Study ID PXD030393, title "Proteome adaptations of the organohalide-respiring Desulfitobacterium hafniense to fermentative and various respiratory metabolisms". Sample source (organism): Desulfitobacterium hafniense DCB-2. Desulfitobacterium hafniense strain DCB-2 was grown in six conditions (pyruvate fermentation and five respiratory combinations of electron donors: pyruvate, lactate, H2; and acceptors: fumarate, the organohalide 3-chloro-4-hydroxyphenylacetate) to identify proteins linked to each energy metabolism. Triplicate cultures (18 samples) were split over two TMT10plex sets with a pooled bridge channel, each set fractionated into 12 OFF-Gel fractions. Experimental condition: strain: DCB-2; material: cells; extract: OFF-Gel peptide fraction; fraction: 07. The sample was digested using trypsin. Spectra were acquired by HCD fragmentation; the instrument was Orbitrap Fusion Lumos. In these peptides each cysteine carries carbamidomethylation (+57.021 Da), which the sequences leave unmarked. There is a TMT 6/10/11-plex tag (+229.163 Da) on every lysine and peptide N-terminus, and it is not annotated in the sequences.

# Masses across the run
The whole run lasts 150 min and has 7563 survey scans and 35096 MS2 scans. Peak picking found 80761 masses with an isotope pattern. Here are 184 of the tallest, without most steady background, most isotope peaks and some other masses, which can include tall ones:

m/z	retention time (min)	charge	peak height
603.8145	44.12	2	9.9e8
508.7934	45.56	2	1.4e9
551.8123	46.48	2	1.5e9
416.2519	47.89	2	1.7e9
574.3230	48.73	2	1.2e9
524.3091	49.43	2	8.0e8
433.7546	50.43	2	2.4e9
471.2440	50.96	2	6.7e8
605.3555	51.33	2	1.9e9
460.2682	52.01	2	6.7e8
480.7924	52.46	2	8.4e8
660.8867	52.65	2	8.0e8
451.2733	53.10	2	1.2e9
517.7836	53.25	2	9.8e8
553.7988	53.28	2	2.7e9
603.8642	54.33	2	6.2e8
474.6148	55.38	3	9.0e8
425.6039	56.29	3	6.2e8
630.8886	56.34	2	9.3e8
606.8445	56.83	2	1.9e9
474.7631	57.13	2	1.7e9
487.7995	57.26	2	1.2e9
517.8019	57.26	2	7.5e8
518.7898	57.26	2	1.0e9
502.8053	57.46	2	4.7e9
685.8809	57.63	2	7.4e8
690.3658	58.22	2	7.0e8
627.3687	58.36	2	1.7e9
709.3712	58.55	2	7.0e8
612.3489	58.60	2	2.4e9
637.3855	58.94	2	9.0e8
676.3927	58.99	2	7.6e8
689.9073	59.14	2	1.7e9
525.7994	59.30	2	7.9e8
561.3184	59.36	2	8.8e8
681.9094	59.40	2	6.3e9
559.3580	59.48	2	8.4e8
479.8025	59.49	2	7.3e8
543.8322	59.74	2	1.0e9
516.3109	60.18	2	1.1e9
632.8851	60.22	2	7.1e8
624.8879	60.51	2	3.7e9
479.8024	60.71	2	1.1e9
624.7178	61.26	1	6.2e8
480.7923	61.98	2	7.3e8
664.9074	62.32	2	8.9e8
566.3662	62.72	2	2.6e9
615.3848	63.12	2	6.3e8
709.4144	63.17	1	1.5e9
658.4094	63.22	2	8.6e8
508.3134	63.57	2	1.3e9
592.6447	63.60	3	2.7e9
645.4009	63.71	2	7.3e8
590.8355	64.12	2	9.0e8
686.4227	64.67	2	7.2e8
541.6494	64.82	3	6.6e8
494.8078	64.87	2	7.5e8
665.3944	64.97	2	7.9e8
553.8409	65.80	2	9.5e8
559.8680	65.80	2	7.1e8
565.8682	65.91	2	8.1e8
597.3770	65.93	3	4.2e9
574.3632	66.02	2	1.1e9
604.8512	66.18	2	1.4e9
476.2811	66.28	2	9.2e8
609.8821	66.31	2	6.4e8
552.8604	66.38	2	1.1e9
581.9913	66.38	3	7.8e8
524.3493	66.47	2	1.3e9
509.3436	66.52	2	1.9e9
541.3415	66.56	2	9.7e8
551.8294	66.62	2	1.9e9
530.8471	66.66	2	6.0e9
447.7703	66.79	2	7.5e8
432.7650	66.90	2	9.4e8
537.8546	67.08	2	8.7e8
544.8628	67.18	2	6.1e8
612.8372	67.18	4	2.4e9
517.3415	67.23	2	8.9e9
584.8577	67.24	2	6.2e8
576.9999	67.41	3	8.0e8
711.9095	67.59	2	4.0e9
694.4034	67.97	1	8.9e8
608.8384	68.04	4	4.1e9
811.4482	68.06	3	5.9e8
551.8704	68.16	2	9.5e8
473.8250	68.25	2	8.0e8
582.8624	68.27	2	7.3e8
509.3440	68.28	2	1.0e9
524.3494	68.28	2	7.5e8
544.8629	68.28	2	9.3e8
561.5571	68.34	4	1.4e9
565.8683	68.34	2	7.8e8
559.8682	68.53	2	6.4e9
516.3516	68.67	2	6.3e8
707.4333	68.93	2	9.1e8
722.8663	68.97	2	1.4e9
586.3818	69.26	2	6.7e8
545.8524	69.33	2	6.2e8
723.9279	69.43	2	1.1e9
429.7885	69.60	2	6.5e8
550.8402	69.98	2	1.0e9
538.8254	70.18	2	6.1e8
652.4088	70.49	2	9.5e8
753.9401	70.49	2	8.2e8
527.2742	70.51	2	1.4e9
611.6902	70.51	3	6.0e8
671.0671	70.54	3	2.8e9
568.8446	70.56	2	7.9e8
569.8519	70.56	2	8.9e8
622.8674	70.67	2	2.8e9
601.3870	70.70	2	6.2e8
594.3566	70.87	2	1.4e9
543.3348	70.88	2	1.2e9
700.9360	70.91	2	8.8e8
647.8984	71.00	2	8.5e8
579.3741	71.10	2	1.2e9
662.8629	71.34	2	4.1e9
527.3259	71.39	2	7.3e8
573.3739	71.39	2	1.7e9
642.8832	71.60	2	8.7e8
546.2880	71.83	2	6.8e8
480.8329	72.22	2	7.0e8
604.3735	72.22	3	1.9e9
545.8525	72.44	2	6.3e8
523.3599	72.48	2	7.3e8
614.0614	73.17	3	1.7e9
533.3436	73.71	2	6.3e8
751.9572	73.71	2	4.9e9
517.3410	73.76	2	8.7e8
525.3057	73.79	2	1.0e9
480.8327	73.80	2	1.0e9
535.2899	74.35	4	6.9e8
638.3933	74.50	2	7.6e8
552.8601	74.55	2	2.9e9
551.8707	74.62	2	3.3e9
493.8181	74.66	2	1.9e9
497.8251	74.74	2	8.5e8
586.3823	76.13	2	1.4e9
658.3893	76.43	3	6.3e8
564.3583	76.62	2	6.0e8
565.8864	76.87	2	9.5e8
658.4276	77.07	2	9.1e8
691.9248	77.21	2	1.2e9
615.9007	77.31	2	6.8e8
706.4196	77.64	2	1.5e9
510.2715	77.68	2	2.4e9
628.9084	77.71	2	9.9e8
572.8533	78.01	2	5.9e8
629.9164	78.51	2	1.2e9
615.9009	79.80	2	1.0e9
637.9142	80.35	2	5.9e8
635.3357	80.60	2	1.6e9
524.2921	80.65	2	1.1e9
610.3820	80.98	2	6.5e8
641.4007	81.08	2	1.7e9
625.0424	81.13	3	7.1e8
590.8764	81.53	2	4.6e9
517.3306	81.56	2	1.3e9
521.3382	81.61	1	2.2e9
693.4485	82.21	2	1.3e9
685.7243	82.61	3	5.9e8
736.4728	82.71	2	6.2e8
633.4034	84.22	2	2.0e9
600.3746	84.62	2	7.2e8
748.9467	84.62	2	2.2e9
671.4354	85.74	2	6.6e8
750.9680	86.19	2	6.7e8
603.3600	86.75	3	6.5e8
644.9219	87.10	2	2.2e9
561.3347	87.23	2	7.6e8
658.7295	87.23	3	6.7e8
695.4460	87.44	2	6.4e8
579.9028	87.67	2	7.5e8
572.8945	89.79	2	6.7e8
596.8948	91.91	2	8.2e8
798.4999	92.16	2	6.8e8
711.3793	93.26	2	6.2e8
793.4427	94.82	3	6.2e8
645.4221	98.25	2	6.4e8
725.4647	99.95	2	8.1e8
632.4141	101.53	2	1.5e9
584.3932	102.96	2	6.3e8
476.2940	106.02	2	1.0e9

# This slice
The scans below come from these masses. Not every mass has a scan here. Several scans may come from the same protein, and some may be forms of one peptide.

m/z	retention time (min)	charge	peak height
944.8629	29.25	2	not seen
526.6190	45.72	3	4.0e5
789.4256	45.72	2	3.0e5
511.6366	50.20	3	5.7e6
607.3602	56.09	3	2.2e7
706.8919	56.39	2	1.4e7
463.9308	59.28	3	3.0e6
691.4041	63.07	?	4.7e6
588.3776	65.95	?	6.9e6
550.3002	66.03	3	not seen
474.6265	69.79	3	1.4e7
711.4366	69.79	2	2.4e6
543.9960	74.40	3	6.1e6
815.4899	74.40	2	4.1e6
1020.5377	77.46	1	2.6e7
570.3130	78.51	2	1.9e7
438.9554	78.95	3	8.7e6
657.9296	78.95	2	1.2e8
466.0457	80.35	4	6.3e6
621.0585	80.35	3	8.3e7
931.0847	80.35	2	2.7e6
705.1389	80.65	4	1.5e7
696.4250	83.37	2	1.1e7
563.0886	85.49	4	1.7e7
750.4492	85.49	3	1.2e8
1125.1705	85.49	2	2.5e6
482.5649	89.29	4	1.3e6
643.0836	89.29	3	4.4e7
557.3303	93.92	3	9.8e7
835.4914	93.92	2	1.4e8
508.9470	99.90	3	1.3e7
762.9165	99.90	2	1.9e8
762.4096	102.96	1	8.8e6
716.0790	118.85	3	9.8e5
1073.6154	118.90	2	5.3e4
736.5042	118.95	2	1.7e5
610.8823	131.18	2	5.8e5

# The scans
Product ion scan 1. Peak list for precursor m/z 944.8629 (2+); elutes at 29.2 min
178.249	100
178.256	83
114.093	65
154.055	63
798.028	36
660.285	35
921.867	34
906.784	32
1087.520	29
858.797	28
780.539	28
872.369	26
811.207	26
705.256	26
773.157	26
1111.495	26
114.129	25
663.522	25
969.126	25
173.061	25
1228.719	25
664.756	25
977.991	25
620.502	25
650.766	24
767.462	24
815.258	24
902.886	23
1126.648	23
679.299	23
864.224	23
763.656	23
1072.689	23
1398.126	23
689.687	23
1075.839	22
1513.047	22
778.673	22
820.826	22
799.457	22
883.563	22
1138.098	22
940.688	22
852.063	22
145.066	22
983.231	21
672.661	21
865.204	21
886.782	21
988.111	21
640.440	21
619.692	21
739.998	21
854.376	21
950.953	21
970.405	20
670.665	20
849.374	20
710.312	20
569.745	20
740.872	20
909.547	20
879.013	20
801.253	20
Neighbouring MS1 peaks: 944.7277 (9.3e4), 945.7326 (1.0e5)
Proposed sequence: unknown

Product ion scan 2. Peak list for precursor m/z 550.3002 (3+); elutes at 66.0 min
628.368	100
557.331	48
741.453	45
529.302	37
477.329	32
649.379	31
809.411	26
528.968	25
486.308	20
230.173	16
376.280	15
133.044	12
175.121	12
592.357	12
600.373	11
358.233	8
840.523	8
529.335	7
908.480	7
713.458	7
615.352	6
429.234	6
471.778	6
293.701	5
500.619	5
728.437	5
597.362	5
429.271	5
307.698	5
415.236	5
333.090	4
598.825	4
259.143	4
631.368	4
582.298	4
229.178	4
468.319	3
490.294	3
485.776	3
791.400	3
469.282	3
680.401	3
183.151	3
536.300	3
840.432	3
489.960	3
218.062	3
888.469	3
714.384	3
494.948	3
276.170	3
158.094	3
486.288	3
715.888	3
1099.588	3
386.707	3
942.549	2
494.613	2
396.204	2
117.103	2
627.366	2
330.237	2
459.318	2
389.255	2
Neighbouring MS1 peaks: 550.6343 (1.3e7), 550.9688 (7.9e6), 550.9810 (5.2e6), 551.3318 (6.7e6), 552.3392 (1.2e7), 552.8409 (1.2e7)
Proposed sequence: RVEM(ox)CLEPLTR - 90%
Assignments:
mz,ion
133.044,immonium C(cam)
158.094,y1-17
175.121,y1
230.173,cleaved tag
259.143,y2-17
276.170,y2
307.698,b3^2+
389.255,y3
468.319,b2-17
469.282,y4-17
486.308,y4
528.968,parent-64^3+
529.302,parent-64^3+ isotope
582.298,b7^2+
597.362,b3-17
615.352,y5
728.437,y6
888.469,y7
1099.588,b7-64

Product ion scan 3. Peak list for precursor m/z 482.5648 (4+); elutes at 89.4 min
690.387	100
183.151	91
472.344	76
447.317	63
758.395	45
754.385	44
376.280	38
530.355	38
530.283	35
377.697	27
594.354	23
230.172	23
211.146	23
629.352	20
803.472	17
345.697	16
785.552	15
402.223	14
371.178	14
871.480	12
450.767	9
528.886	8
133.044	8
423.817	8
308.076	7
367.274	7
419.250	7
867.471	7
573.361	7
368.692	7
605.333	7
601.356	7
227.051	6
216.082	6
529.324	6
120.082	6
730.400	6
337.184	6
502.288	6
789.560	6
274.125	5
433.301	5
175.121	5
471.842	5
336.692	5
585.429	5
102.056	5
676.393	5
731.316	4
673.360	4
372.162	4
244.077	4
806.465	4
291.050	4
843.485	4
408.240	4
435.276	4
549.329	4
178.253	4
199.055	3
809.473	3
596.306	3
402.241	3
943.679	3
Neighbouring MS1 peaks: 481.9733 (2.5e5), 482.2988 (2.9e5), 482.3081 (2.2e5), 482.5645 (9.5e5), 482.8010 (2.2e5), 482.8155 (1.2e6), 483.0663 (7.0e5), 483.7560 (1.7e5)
Proposed sequence: GDQVELLPIKK - 99%
Assignments:
mz,ion
102.056,immonium E
230.172,cleaved tag
367.274,y2^2+
376.280,y1
402.223,b2
423.817,y3^2+
472.344,y4^2+
502.288,a3
528.886,y5^2+
530.283,b3
585.429,y6^2+
601.356,a4
629.352,b4
730.400,a5
758.395,b5
843.485,a6
871.480,b6
943.679,y4

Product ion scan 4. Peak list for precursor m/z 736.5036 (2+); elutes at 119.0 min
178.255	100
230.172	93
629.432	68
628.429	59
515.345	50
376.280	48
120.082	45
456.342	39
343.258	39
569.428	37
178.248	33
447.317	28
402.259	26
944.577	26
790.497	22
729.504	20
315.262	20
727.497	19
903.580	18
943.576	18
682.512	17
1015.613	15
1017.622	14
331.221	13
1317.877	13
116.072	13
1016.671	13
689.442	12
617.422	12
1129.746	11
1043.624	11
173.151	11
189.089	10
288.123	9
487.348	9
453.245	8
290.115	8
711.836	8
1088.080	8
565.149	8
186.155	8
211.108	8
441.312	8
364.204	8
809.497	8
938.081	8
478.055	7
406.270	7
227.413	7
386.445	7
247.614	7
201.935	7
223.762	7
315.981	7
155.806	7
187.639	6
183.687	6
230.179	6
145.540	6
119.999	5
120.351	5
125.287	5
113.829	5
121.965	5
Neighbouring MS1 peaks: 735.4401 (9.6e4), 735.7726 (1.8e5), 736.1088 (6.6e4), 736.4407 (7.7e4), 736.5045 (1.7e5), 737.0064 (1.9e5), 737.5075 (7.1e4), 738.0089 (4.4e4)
Proposed sequence: LILITALEK - 99%
Assignments:
mz,ion
230.172,cleaved tag
315.262,a1
343.258,b1
376.280,y1
441.312,ILIT internal
456.342,b2
569.428,b3
682.512,b4
689.442,y4
727.497,parent-18^2+
790.497,y5
903.580,y6
1016.671,y7
1129.746,y8

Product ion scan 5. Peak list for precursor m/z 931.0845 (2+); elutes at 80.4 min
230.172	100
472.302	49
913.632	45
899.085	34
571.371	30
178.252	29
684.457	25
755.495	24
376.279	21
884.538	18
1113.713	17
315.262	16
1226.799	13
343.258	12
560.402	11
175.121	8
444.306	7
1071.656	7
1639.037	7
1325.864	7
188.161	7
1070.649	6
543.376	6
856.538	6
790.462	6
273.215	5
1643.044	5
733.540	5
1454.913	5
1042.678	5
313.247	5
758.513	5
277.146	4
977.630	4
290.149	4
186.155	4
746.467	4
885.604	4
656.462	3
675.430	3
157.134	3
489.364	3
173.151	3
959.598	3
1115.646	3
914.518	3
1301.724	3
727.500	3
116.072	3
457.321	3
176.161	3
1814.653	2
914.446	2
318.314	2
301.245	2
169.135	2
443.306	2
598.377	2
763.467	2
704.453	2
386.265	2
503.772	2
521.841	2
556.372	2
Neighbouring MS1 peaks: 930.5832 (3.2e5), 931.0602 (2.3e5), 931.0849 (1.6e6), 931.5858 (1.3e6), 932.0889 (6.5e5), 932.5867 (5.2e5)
Proposed sequence: IEVLAEPM(ox)KK - 99%
Assignments:
mz,ion
230.172,cleaved tag
315.262,a1
343.258,b1
376.279,y1
444.306,a2
472.302,b2
543.376,a3
571.371,b3
656.462,a4
684.457,b4
727.500,a5
733.540,y2
755.495,b5
856.538,a6
884.538,b6
899.085,parent-64^2+
913.632,y4-64
977.630,y4
1042.678,y5-64
1113.713,y6-64
1226.799,y7-64
1325.864,y8-64
1454.913,y9-64

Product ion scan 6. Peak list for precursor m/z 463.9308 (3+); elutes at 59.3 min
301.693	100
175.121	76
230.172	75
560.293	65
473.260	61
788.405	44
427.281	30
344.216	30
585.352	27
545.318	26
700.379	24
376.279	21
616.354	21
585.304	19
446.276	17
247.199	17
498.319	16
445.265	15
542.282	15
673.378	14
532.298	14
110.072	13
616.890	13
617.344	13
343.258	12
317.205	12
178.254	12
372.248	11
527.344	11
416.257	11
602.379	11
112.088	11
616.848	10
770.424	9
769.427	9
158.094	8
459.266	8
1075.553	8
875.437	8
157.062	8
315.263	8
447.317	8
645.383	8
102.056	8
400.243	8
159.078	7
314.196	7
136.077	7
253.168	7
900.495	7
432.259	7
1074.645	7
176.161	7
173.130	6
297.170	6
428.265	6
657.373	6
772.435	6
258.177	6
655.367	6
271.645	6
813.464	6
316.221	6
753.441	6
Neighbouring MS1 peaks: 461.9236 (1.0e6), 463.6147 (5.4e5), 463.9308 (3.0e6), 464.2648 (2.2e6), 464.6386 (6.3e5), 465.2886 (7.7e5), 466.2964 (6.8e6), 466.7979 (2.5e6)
Proposed sequence: NESLDSALRR - 99%
Assignments:
mz,ion
102.056,immonium E
112.088,immonium R-17
158.094,y1-17
159.078,SA internal
175.121,y1
230.172,cleaved tag
258.177,y4^2+
301.693,y5^2+
314.196,y2-17
316.221,a1
344.216,b1
427.281,y3-17
428.265,SALR internal
445.265,a2
459.266,y8^2+
473.260,b2
498.319,y4-17
532.298,a3
542.282,b3-18
560.293,b3
585.352,y5-17
602.379,y5
645.383,a4
655.367,b4-18
673.378,b4
700.379,y6-17
788.405,b5
813.464,y7-17
875.437,b6
900.495,y8-17

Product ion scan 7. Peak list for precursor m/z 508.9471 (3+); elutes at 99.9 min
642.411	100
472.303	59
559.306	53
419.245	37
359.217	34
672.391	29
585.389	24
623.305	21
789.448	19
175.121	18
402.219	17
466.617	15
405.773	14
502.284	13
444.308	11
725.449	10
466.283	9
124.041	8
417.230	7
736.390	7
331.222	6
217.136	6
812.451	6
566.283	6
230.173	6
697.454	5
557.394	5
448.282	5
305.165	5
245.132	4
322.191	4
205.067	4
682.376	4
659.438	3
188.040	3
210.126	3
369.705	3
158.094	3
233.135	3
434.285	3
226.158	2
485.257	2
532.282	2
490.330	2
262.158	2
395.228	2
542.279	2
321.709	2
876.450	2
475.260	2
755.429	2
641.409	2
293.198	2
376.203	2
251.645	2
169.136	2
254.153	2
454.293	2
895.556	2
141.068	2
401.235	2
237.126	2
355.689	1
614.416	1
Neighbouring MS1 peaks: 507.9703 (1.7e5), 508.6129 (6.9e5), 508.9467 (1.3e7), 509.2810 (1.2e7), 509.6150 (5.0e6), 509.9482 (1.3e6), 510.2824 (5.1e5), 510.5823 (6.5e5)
Proposed sequence: ELLGM(ox)LGM(ox)PFR - 99%
Assignments:
mz,ion
158.094,y1-17
175.121,y1
205.067,GM(ox) internal
210.126,y3^2+
217.136,PF-28 internal
230.173,cleaved tag
245.132,PF internal
305.165,y2-17
322.191,y2
331.222,a1
359.217,b1
401.235,y3-18
402.219,y3-17
419.245,y3
444.308,a2
454.293,b2-18
472.303,b2
502.284,y4-64
557.394,a3
559.306,y5-64
566.283,y4
585.389,b3
614.416,a4
623.305,y5
642.411,b4
672.391,y6-64
725.449,b5-64
736.390,y6
789.448,b5
876.450,y8-64
895.556,b7-64

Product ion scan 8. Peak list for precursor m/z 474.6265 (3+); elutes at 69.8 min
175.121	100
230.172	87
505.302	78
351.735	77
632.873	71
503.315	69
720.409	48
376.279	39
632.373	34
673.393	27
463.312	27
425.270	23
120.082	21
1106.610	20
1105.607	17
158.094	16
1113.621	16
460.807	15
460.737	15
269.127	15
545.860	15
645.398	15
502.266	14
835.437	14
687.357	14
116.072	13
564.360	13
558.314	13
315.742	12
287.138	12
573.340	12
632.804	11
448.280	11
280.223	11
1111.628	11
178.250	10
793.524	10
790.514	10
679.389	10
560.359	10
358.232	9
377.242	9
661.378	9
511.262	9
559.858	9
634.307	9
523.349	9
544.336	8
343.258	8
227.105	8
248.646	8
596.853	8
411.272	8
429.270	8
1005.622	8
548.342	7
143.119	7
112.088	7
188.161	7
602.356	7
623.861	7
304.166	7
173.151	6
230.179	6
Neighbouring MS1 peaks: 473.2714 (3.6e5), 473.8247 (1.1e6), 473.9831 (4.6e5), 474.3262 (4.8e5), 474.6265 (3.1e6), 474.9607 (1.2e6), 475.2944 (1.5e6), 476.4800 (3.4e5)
Proposed sequence: KDFVGIER - 99%
Assignments:
mz,ion
112.088,immonium R-17
120.082,immonium F
158.094,y1-17
175.121,y1
230.172,cleaved tag
287.138,y2-17
304.166,y2
351.735,b2^2+
425.270,b3^2+
503.315,b5^2+
559.858,b6^2+
560.359,b6^2+ isotope
573.340,y5
720.409,y6
835.437,y7
1005.622,b5

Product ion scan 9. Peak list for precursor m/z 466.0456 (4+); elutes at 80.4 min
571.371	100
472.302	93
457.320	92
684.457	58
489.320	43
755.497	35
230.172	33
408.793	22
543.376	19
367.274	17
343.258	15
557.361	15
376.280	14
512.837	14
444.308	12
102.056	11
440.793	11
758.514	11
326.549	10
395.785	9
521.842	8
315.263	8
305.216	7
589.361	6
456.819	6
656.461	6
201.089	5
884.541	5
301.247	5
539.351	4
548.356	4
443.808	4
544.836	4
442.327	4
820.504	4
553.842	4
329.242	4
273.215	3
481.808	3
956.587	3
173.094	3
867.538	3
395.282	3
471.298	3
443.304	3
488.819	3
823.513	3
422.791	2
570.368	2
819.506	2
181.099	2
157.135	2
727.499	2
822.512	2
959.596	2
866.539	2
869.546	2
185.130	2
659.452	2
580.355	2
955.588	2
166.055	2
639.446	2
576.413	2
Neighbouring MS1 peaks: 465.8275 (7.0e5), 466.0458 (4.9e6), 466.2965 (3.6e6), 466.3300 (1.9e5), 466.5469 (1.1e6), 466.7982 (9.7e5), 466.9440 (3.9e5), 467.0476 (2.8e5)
The same neutral mass as scan 5, at another charge and at about the same time. Recurring here: that scan's b1, b2, b3, b4, b5, b6 and y1.
Proposed sequence: IEVLAEPM(ox)KK - 99%
Assignments:
mz,ion
102.056,immonium E
157.135,LA-28 internal
173.094,AE-28 internal
185.130,LA internal
201.089,AE internal
230.172,cleaved tag
315.263,a1
326.549,y4^3+
343.258,b1
367.274,y2^2+
376.280,y1
408.793,y3-64^2+
440.793,y3^2+
444.308,a2
457.320,y4-64^2+
472.302,b2
489.320,y4^2+
521.842,y5-64^2+
543.376,a3
544.836,y5-18^2+
553.842,y5^2+
557.361,y6-64^2+
571.371,b3
580.355,y6-18^2+
589.361,y6^2+
656.461,a4
684.457,b4
727.499,a5
755.497,b5
884.541,b6

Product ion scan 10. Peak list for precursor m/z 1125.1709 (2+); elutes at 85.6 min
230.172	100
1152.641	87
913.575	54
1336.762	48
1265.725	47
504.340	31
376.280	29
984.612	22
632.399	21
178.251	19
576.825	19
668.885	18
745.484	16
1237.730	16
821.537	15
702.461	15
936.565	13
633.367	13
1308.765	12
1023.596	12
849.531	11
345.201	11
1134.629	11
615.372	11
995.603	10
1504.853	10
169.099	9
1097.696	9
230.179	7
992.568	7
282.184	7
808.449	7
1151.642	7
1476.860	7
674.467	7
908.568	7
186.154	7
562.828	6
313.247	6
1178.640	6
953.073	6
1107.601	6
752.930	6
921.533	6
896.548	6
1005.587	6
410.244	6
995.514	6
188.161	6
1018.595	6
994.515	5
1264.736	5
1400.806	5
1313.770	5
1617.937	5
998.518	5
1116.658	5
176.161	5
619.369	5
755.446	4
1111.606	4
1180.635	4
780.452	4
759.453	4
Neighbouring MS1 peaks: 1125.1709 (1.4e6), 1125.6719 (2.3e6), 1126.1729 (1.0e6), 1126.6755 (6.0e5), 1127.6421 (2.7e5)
Proposed sequence: DKFSSEIAPALQQK - 99%
Assignments:
mz,ion
169.099,AP internal
230.172,cleaved tag
282.184,IAP internal
345.201,b1
376.280,y1
410.244,PALQ internal
504.340,y2
615.372,y3-17
632.399,y3
633.367,b7^2+
668.885,b8^2+
674.467,a2
702.461,b2
745.484,y4
752.930,b10^2+
821.537,a3
849.531,b3
896.548,y6-17
908.568,a4
913.575,y6
936.565,b4
953.073,y13^2+
984.612,y7
995.603,a5
1005.587,b5-18
1023.596,b5
1097.696,y8
1116.658,parent-17^2+
1134.629,b6-18
1152.641,b6
1237.730,a7
1265.725,b7
1308.765,a8
1313.770,y10
1336.762,b8
1400.806,y11
1476.860,a10
1504.853,b10
1617.937,b11

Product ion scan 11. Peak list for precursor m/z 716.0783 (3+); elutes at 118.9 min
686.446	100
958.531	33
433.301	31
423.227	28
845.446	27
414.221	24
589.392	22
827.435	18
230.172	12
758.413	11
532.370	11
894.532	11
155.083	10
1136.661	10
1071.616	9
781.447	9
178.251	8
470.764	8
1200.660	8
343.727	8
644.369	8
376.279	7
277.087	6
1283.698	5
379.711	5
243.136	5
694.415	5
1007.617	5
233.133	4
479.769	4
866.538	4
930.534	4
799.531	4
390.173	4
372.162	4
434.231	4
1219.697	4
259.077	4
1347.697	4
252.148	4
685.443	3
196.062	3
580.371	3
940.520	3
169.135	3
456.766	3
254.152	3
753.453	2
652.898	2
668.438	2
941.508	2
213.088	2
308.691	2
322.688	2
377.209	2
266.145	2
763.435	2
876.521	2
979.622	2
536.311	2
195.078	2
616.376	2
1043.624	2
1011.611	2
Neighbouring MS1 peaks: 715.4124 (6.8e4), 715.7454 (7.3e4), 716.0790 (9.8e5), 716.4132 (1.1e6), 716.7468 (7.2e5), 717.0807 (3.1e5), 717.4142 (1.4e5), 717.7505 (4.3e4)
Proposed sequence: M(ox)GPLNSLLEM(ox)IPGVGK - 99%
Assignments:
mz,ion
155.083,GP internal
230.172,cleaved tag
243.136,LE internal
254.152,PGV internal
259.077,EM(ox)-18 internal
277.087,EM(ox) internal
343.727,y5^2+
372.162,LEM(ox)-18 internal
376.279,y1
377.209,b1
390.173,LEM(ox) internal
433.301,y2
434.231,b2
532.370,y3
580.371,b4-64
589.392,y4
616.376,a4
644.369,b4
686.446,y5
694.415,b5-64
758.413,b5
781.447,b6-64
799.531,y6
827.435,b6-18
845.446,b6
894.532,b7-64
930.534,a7
940.520,b7-18
941.508,b7-17
958.531,b7
1007.617,b8-64
1011.611,y8-64
1043.624,a8
1071.616,b8
1136.661,b9-64
1200.660,b9
1283.698,b10-64
1347.697,b10

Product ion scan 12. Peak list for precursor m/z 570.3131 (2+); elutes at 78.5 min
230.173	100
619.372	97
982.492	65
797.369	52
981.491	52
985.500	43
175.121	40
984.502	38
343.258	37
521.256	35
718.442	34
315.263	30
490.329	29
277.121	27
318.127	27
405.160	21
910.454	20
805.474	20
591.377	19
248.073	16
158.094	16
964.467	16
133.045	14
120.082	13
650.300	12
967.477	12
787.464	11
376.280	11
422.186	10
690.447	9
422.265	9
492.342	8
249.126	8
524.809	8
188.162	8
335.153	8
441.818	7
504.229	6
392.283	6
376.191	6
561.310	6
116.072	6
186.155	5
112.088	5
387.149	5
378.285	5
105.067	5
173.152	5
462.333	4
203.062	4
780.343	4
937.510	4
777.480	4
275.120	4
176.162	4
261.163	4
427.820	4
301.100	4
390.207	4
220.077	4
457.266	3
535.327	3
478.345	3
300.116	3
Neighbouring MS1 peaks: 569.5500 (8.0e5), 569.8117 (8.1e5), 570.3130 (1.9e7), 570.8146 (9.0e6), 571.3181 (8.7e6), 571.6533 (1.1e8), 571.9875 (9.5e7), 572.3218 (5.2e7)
Proposed sequence: IFEVSCR - 99%
Assignments:
mz,ion
112.088,immonium R-17
120.082,immonium F
133.045,immonium C(cam)
158.094,y1-17
175.121,y1
220.077,SC-28 internal
230.173,cleaved tag
248.073,SC internal
249.126,FE-28 internal
277.121,FE internal
315.263,a1
318.127,y2-17
335.153,y2
343.258,b1
376.191,FEV internal
405.160,y3-17
422.186,y3
462.333,a2
490.329,b2
504.229,y4-17
521.256,y4
561.310,parent-18^2+
591.377,a3
619.372,b3
650.300,y5
690.447,a4
718.442,b4
777.480,a5
780.343,y6-17
787.464,b5-18
797.369,y6
805.474,b5

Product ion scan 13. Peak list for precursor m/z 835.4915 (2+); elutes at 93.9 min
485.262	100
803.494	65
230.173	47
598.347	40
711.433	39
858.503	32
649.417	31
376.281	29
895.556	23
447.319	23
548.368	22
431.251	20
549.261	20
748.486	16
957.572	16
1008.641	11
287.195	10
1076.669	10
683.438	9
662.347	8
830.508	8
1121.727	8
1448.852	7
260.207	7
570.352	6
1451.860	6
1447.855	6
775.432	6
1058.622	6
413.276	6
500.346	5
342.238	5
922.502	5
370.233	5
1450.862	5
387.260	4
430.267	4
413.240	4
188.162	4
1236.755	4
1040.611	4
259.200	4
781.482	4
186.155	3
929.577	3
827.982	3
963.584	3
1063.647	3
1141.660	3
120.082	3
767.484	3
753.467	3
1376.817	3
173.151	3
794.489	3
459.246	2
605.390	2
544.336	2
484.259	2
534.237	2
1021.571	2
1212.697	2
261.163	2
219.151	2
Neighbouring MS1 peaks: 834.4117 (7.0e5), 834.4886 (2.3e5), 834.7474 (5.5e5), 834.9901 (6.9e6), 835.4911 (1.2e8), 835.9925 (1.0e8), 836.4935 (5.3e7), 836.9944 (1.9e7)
Proposed sequence: GM(ox)DIIFVTTAK - 99%
Assignments:
mz,ion
120.082,immonium F
230.173,cleaved tag
259.200,a1
287.195,b1
370.233,b2-64
376.281,y1
447.319,y2
485.262,b3-64
548.368,y3
549.261,b3
598.347,b4-64
649.417,y4
662.347,b4
711.433,b5-64
748.486,y5
775.432,b5
803.494,parent-64^2+
858.503,b6-64
895.556,y6
922.502,b6
957.572,b7-64
1008.641,y7
1021.571,b7
1058.622,b8-64
1121.727,y8
1236.755,y9

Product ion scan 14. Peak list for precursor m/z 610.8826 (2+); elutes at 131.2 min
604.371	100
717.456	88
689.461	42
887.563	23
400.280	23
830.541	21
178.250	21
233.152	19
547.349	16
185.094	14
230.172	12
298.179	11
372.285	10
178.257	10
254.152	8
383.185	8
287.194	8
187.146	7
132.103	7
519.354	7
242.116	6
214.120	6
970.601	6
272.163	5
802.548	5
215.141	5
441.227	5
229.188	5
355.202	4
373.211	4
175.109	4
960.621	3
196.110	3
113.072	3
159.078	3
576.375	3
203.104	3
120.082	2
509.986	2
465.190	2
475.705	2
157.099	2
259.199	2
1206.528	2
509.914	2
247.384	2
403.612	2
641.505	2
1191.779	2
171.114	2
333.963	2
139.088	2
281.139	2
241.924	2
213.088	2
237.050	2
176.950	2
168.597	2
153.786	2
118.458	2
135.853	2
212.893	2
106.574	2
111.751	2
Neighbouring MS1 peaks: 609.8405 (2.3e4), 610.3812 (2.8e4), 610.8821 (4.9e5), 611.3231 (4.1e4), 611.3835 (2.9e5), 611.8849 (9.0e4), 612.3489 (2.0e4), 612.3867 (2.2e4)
Proposed sequence: GLFGLLGTTL - 99%
Assignments:
mz,ion
120.082,immonium F
132.103,y1
159.078,GT internal
171.114,GL internal
175.109,TT-28 internal
185.094,TT-18 internal
203.104,TT internal
215.141,y2-18
230.172,cleaved tag
233.152,y2
254.152,LGT-18 internal
259.199,a1
272.163,LGT internal
287.194,b1
372.285,a2
373.211,y4-18
400.280,b2
519.354,a3
547.349,b3
576.375,a4
604.371,b4
689.461,a5
717.456,b5
802.548,a6
830.541,b6
887.563,b7
970.601,b8-18

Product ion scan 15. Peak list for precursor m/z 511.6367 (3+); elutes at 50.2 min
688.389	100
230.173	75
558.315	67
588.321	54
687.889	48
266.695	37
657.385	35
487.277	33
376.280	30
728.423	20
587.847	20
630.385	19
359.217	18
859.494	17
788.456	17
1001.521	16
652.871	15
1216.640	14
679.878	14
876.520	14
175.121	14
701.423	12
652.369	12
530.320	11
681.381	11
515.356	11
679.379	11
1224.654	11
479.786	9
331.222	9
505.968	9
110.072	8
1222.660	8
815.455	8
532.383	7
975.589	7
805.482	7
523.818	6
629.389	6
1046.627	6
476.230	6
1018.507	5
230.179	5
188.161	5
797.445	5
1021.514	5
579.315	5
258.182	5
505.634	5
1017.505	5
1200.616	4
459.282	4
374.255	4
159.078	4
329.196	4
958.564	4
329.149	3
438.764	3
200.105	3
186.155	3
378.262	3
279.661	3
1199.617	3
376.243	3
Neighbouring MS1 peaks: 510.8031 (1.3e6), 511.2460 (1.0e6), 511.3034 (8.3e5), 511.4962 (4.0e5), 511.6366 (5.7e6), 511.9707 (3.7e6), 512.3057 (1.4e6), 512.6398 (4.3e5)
Proposed sequence: EQAVASADRK - 99%
Assignments:
mz,ion
159.078,AS internal
200.105,QA internal
230.173,cleaved tag
258.182,y2-17^2+
266.695,y2^2+
331.222,a1
359.217,b1
376.280,y1
438.764,y6^2+
459.282,a2
479.786,y7-17^2+
487.277,b2
505.634,parent-18^3+
505.968,parent-18^3+ isotope
515.356,y2-17
523.818,y8^2+
530.320,a3
532.383,y2
558.315,b3
579.315,b9^2+
587.847,y9^2+
629.389,a4
630.385,y3-17
657.385,b4
701.423,y4-17
728.423,b5
788.456,y5-17
797.445,b6-18
805.482,y5
815.455,b6
859.494,y6-17
876.520,y6
958.564,y7-17
975.589,y7
1001.521,b8
1046.627,y8

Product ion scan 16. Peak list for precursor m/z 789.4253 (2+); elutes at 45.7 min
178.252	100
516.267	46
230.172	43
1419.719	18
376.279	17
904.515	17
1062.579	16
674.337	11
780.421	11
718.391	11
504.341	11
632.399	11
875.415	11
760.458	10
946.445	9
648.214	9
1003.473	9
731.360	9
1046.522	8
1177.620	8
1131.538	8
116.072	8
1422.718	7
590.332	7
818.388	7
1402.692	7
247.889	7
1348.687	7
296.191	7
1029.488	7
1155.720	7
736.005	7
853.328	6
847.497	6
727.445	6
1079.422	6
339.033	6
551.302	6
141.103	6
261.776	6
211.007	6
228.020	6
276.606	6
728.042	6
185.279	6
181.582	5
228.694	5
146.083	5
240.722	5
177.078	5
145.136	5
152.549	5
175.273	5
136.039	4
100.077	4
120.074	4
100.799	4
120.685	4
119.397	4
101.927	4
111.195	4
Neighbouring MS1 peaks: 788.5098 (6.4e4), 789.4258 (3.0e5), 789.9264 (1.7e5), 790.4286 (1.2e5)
Proposed sequence: GNDGTGSGAGAGAK - 99%
Assignments:
mz,ion
230.172,cleaved tag
376.279,y1
504.341,y3
516.267,b3
632.399,y5
674.337,b5
731.360,b6
760.458,y7
780.421,parent-18^2+
818.388,b7
847.497,y8
875.415,b8
904.515,y9
946.445,b9
1003.473,b10
1062.579,y11
1131.538,b12
1177.620,y12

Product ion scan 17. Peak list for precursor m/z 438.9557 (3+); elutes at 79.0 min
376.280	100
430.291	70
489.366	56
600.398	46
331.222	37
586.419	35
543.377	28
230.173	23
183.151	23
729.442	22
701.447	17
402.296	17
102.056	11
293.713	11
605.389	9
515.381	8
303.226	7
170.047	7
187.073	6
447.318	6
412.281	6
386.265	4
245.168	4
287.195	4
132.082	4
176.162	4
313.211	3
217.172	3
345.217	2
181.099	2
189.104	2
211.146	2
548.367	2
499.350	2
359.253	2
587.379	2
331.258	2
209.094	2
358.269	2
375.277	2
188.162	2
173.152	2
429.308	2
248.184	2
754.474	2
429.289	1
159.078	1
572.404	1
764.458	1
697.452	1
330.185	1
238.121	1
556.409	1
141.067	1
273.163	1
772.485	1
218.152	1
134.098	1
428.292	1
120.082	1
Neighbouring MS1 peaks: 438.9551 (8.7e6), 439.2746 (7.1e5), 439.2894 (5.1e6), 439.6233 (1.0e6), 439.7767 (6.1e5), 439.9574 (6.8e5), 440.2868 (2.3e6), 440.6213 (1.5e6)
Proposed sequence: TVIGEPIK - 99%
Assignments:
mz,ion
102.056,immonium E
159.078,GE-28 internal
183.151,PI-28 internal
187.073,GE internal
211.146,PI internal
230.173,cleaved tag
293.713,y3^2+
303.226,a1
331.222,b1
358.269,y1-18
359.253,y1-17
376.280,y1
402.296,a2
412.281,b2-18
430.291,b2
489.366,y2
515.381,a3
543.377,b3
572.404,a4
586.419,y3
600.398,b4
697.452,y4-18
701.447,a5
729.442,b5
754.474,y5-18
772.485,y5

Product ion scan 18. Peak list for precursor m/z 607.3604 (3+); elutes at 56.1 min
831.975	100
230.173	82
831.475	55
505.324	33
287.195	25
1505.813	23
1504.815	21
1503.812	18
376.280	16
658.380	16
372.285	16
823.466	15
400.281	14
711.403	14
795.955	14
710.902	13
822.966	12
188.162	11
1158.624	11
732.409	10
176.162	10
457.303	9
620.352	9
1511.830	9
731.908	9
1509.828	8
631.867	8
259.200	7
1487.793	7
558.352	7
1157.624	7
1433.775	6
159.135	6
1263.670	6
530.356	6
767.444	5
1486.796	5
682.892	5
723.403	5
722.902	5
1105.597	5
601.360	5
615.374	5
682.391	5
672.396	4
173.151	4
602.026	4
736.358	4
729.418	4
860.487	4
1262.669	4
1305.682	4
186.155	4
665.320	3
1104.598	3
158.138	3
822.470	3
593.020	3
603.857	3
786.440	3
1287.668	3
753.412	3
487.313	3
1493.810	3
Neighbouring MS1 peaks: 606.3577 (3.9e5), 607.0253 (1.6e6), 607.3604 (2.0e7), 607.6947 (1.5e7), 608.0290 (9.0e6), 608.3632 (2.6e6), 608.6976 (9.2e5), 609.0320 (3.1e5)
Proposed sequence: GLGTGGGGGKDEK - 99%
Assignments:
mz,ion
230.173,cleaved tag
259.200,a1
287.195,b1
372.285,a2
376.280,y1
400.281,b2
457.303,b3
487.313,y2-18
505.324,y2
530.356,a4
558.352,b4
601.360,parent-18^3+
615.374,b5
620.352,y3
631.867,y9^2+
658.380,b11^2+
672.396,b6
682.391,y10^2+
682.892,y10^2+ isotope
710.902,y11^2+
711.403,b7-18
722.902,b12^2+
723.403,b12^2+ isotope
729.418,b7
767.444,y12^2+
786.440,b8

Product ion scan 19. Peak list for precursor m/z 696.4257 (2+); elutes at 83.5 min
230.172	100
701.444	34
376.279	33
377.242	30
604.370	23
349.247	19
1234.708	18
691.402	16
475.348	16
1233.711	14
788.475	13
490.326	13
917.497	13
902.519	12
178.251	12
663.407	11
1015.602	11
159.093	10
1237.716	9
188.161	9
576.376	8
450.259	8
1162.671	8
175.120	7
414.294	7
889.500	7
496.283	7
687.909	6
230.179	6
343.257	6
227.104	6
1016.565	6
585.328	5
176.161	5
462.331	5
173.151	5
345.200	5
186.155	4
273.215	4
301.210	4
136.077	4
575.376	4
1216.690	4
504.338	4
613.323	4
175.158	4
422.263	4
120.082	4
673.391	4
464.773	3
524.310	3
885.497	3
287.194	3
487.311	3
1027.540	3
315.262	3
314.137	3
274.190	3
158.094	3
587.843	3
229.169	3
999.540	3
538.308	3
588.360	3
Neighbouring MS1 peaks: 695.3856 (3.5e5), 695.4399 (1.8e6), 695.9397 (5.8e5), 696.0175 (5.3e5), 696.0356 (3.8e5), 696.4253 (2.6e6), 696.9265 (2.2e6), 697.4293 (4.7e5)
Proposed sequence: FLNSPEVK - 99%
Assignments:
mz,ion
120.082,immonium F
227.104,PE internal
230.172,cleaved tag
314.137,SPE internal
349.247,a1
376.279,y1
377.242,b1
462.331,a2
475.348,y2
490.326,b2
576.376,a3
604.370,b3
663.407,a4
673.391,b4-18
687.909,parent-17^2+
691.402,b4
701.444,y4
788.475,y5
885.497,y6-17
889.500,a6
902.519,y6
917.497,b6
999.540,b7-17
1015.602,y7
1016.565,b7

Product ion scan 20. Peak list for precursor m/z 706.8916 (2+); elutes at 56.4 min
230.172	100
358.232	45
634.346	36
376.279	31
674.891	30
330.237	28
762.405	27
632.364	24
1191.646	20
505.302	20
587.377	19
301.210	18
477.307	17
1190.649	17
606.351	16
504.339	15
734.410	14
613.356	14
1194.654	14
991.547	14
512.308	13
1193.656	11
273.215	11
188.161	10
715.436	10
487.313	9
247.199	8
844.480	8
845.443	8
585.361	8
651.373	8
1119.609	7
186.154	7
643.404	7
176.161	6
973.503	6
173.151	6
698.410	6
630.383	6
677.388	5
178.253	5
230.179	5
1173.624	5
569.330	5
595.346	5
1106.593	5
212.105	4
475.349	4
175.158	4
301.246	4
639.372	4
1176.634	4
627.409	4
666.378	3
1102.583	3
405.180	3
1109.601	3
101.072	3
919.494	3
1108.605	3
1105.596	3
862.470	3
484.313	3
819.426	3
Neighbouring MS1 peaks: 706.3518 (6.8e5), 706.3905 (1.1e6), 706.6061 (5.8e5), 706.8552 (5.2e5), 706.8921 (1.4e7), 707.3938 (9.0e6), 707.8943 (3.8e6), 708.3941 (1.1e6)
Proposed sequence: QFEQM(ox)QK - 99%
Assignments:
mz,ion
101.072,immonium Q
230.172,cleaved tag
330.237,a1
358.232,b1
376.279,y1
405.180,FEQ internal
477.307,a2
487.313,y2-17
504.339,y2
505.302,b2
587.377,y3-64
606.351,a3
634.346,b3
651.373,y3
674.891,parent-64^2+
715.436,y4-64
734.410,a4
762.405,b4
844.480,y5-64
845.443,b5-64
973.503,b6-64
991.547,y6-64

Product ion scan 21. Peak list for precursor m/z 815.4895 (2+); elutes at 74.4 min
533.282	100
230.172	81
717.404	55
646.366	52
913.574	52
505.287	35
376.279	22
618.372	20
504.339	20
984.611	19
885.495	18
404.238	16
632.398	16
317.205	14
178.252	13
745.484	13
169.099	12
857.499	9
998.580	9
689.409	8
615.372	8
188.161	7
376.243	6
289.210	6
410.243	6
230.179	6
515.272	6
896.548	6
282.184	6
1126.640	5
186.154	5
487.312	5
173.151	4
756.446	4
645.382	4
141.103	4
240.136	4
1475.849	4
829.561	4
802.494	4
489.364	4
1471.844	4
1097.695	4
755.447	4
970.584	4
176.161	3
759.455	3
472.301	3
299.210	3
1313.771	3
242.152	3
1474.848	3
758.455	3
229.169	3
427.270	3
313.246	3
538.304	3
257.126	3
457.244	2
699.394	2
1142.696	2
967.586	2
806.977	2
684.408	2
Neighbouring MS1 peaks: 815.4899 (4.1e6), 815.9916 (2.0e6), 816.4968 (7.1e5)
Compared with scan 10, this peptide measures about 619.36 Da lighter. Recurring here: that scan's y1, y2, y3, y4, y6, y7, y8 and y10. Shifted by that mass: that scan's b4 to 317.205 (b1 here), b5 to 404.238 (b2 here), b6 to 533.282 (b3 here), b7 to 646.366 (b4 here), b8 to 717.404 (b5 here).
Proposed sequence: SSEIAPALQQK - 99%
Assignments:
mz,ion
141.103,AP-28 internal
169.099,AP internal
230.172,cleaved tag
240.136,APA internal
242.152,LQ internal
257.126,QQ internal
282.184,IAP internal
289.210,a1
317.205,b1
376.243,a2
376.279,y1
404.238,b2
410.243,PALQ internal
487.312,y2-17
504.339,y2
505.287,a3
515.272,b3-18
533.282,b3
538.304,PALQQ internal
615.372,y3-17
618.372,a4
632.398,y3
646.366,b4
689.409,a5
699.394,b5-18
717.404,b5
745.484,y4
806.977,parent-17^2+
857.499,a7
885.495,b7
896.548,y6-17
913.574,y6
967.586,y7-17
970.584,a8
984.611,y7
998.580,b8
1097.695,y8
1126.640,b9
1313.771,y10

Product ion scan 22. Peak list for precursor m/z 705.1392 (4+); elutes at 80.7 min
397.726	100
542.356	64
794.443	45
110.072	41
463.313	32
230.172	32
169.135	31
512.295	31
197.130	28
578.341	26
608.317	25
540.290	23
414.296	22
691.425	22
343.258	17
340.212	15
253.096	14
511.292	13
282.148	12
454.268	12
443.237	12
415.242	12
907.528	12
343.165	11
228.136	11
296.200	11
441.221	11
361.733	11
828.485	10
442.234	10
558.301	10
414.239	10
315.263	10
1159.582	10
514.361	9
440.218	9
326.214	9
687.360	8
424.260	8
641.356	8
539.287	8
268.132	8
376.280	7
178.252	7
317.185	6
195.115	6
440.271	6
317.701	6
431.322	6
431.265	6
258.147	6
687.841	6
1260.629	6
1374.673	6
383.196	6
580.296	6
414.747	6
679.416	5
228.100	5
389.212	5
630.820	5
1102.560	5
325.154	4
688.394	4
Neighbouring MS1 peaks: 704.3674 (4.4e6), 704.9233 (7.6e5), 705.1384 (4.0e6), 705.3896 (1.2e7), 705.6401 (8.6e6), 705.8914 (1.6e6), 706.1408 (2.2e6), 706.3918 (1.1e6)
Proposed sequence: IAQHDIPVVQINTGGGCHLDSK - 99%
Assignments:
mz,ion
110.072,immonium H
169.135,PV-28 internal
197.130,PV internal
228.136,VQ internal
230.172,cleaved tag
253.096,HD internal
296.200,PVV internal
315.263,a1
340.212,b4^2+
343.258,b1
376.280,y1
389.212,b5-17^2+
397.726,b5^2+
414.296,b2
414.747,y5^2+
424.260,PVVQ internal
454.268,b6^2+
463.313,y2
514.361,a3
542.356,b3
578.341,y3
580.296,y9^2+
630.820,y10^2+
679.416,b4
687.841,y11^2+
691.425,y4
794.443,b5
828.485,y5
907.528,b6
1102.560,y8
1159.582,y9
1260.629,y10
1374.673,y11

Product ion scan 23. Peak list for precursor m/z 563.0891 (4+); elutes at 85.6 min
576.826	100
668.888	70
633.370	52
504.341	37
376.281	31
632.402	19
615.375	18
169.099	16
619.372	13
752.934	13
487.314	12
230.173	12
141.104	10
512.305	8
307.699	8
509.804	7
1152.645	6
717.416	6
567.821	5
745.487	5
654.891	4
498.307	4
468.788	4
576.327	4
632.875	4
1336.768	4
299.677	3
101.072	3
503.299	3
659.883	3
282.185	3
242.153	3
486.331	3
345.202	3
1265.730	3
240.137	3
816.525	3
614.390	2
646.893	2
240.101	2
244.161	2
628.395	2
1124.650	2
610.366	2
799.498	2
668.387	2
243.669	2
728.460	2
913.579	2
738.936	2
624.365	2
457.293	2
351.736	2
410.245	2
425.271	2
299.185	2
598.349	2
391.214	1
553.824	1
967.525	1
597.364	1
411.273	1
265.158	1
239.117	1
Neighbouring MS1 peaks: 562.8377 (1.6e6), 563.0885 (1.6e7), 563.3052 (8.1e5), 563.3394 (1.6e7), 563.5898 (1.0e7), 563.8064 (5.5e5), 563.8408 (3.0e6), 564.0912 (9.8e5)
Same neutral mass as scan 10, in a different charge state and at about the same time. Recurring here: scan 10's b8, b8^2+, b10^2+, y1, y2, y3, y4 and y6.
Proposed sequence: DKFSSEIAPALQQK - 99%
Assignments:
mz,ion
101.072,immonium Q
141.104,AP-28 internal
169.099,AP internal
230.173,cleaved tag
240.137,APA internal
242.153,LQ internal
244.161,y2-17^2+
282.185,IAP internal
345.202,b1
351.736,b2^2+
376.281,y1
410.245,PALQ internal
425.271,b3^2+
457.293,y6^2+
468.788,b4^2+
486.331,y2-18
487.314,y2-17
503.299,b5-18^2+
504.341,y2
512.305,b5^2+
567.821,b6-18^2+
576.826,b6^2+
614.390,y3-18
615.375,y3-17
624.365,b7-18^2+
632.402,y3
633.370,b7^2+
659.883,b8-18^2+
668.888,b8^2+
717.416,b9^2+
728.460,y4-17
745.487,y4
752.934,b10^2+
799.498,y5-17
816.525,y5
913.579,y6
1124.650,a6
1152.645,b6
1265.730,b7
1336.768,b8

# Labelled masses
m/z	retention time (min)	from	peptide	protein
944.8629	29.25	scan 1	not assigned	-
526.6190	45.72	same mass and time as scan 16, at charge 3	GNDGTGSGAGAGAK	Sporulation protein YtfJ (B8FY84)
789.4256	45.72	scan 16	GNDGTGSGAGAGAK	Sporulation protein YtfJ (B8FY84)
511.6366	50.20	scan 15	EQAVASADRK	hisZ
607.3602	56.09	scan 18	GLGTGGGGGKDEK	Sporulation protein YtfJ (B8FY84)
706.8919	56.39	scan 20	QFEQM(ox)QK	ffh
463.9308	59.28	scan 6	NESLDSALRR	rpsU
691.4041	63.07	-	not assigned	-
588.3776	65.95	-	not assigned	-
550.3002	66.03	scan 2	RVEM(ox)CLEPLTR	hisZ
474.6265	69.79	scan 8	KDFVGIER	hisZ
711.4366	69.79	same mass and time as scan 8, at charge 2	KDFVGIER	hisZ
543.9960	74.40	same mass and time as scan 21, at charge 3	SSEIAPALQQK	rplE
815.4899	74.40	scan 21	SSEIAPALQQK	rplE
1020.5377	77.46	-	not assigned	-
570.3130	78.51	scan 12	IFEVSCR	Hydrogenase accessory protein HypB (B8G0K0)
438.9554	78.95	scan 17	TVIGEPIK	Sporulation protein YtfJ (B8FY84)
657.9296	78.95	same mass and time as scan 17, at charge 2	TVIGEPIK	Sporulation protein YtfJ (B8FY84)
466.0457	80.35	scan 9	IEVLAEPM(ox)KK	khpB
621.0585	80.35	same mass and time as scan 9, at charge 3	IEVLAEPM(ox)KK	khpB
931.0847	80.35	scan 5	IEVLAEPM(ox)KK	khpB
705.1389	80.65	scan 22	IAQHDIPVVQINTGGGCHLDSK	Hydrogenase accessory protein HypB (B8G0K0)
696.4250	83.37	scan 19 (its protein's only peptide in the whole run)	FLNSPEVK	Uncharacterized protein (B8G1E2) (rests on one peptide)
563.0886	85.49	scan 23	DKFSSEIAPALQQK	rplE
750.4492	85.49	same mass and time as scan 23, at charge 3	DKFSSEIAPALQQK	rplE
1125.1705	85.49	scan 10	DKFSSEIAPALQQK	rplE
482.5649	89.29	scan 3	GDQVELLPIKK	Sporulation protein YtfJ (B8FY84)
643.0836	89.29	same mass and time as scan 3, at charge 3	GDQVELLPIKK	Sporulation protein YtfJ (B8FY84)
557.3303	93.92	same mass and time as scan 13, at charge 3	GM(ox)DIIFVTTAK	rplE
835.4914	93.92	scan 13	GM(ox)DIIFVTTAK	rplE
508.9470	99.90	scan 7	ELLGM(ox)LGM(ox)PFR	rplE
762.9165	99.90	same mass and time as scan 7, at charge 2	ELLGM(ox)LGM(ox)PFR	rplE
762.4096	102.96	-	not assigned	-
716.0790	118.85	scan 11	M(ox)GPLNSLLEM(ox)IPGVGK	ffh
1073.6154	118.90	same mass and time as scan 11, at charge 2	M(ox)GPLNSLLEM(ox)IPGVGK	ffh
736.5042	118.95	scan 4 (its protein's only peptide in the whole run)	LILITALEK	Serine/threonine protein kinase (B8FRF8) (rests on one peptide)
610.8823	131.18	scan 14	GLFGLLGTTL	khpB

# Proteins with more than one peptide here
- Scans 2, 8 and 15: 3 peptides of ATP phosphoribosyltransferase regulatory subunit (hisZ, B8FP16). These scans cover residues 189-196 and 354-374 of its 383 residues.
- Scans 3, 16, 17 and 18: 4 peptides of Sporulation protein YtfJ (Dhaf_0908, B8FY84). These scans cover residues 24-31, 46-72 and 83-93 of its 119 residues.
- Scans 5, 9 and 14: 2 peptides of RNA-binding protein KhpB (khpB, B8G0L4). These scans cover residues 31-50 of its 212 residues.
- Scans 7, 10, 13, 21 and 23: 4 peptides of Large ribosomal subunit protein uL5 (rplE, B8G1X8). These scans cover residues 6-19, 151-161 and 168-178 of its 179 residues.
- Scans 11 and 20: 2 peptides of Signal recognition particle protein (ffh, B8FRL7). These scans cover residues 341-356 and 414-420 of its 453 residues.
- Scans 12 and 22: 2 peptides of Hydrogenase accessory protein HypB (Dhaf_4943, B8G0K0). These scans cover residues 79-100 and 195-201 of its 225 residues.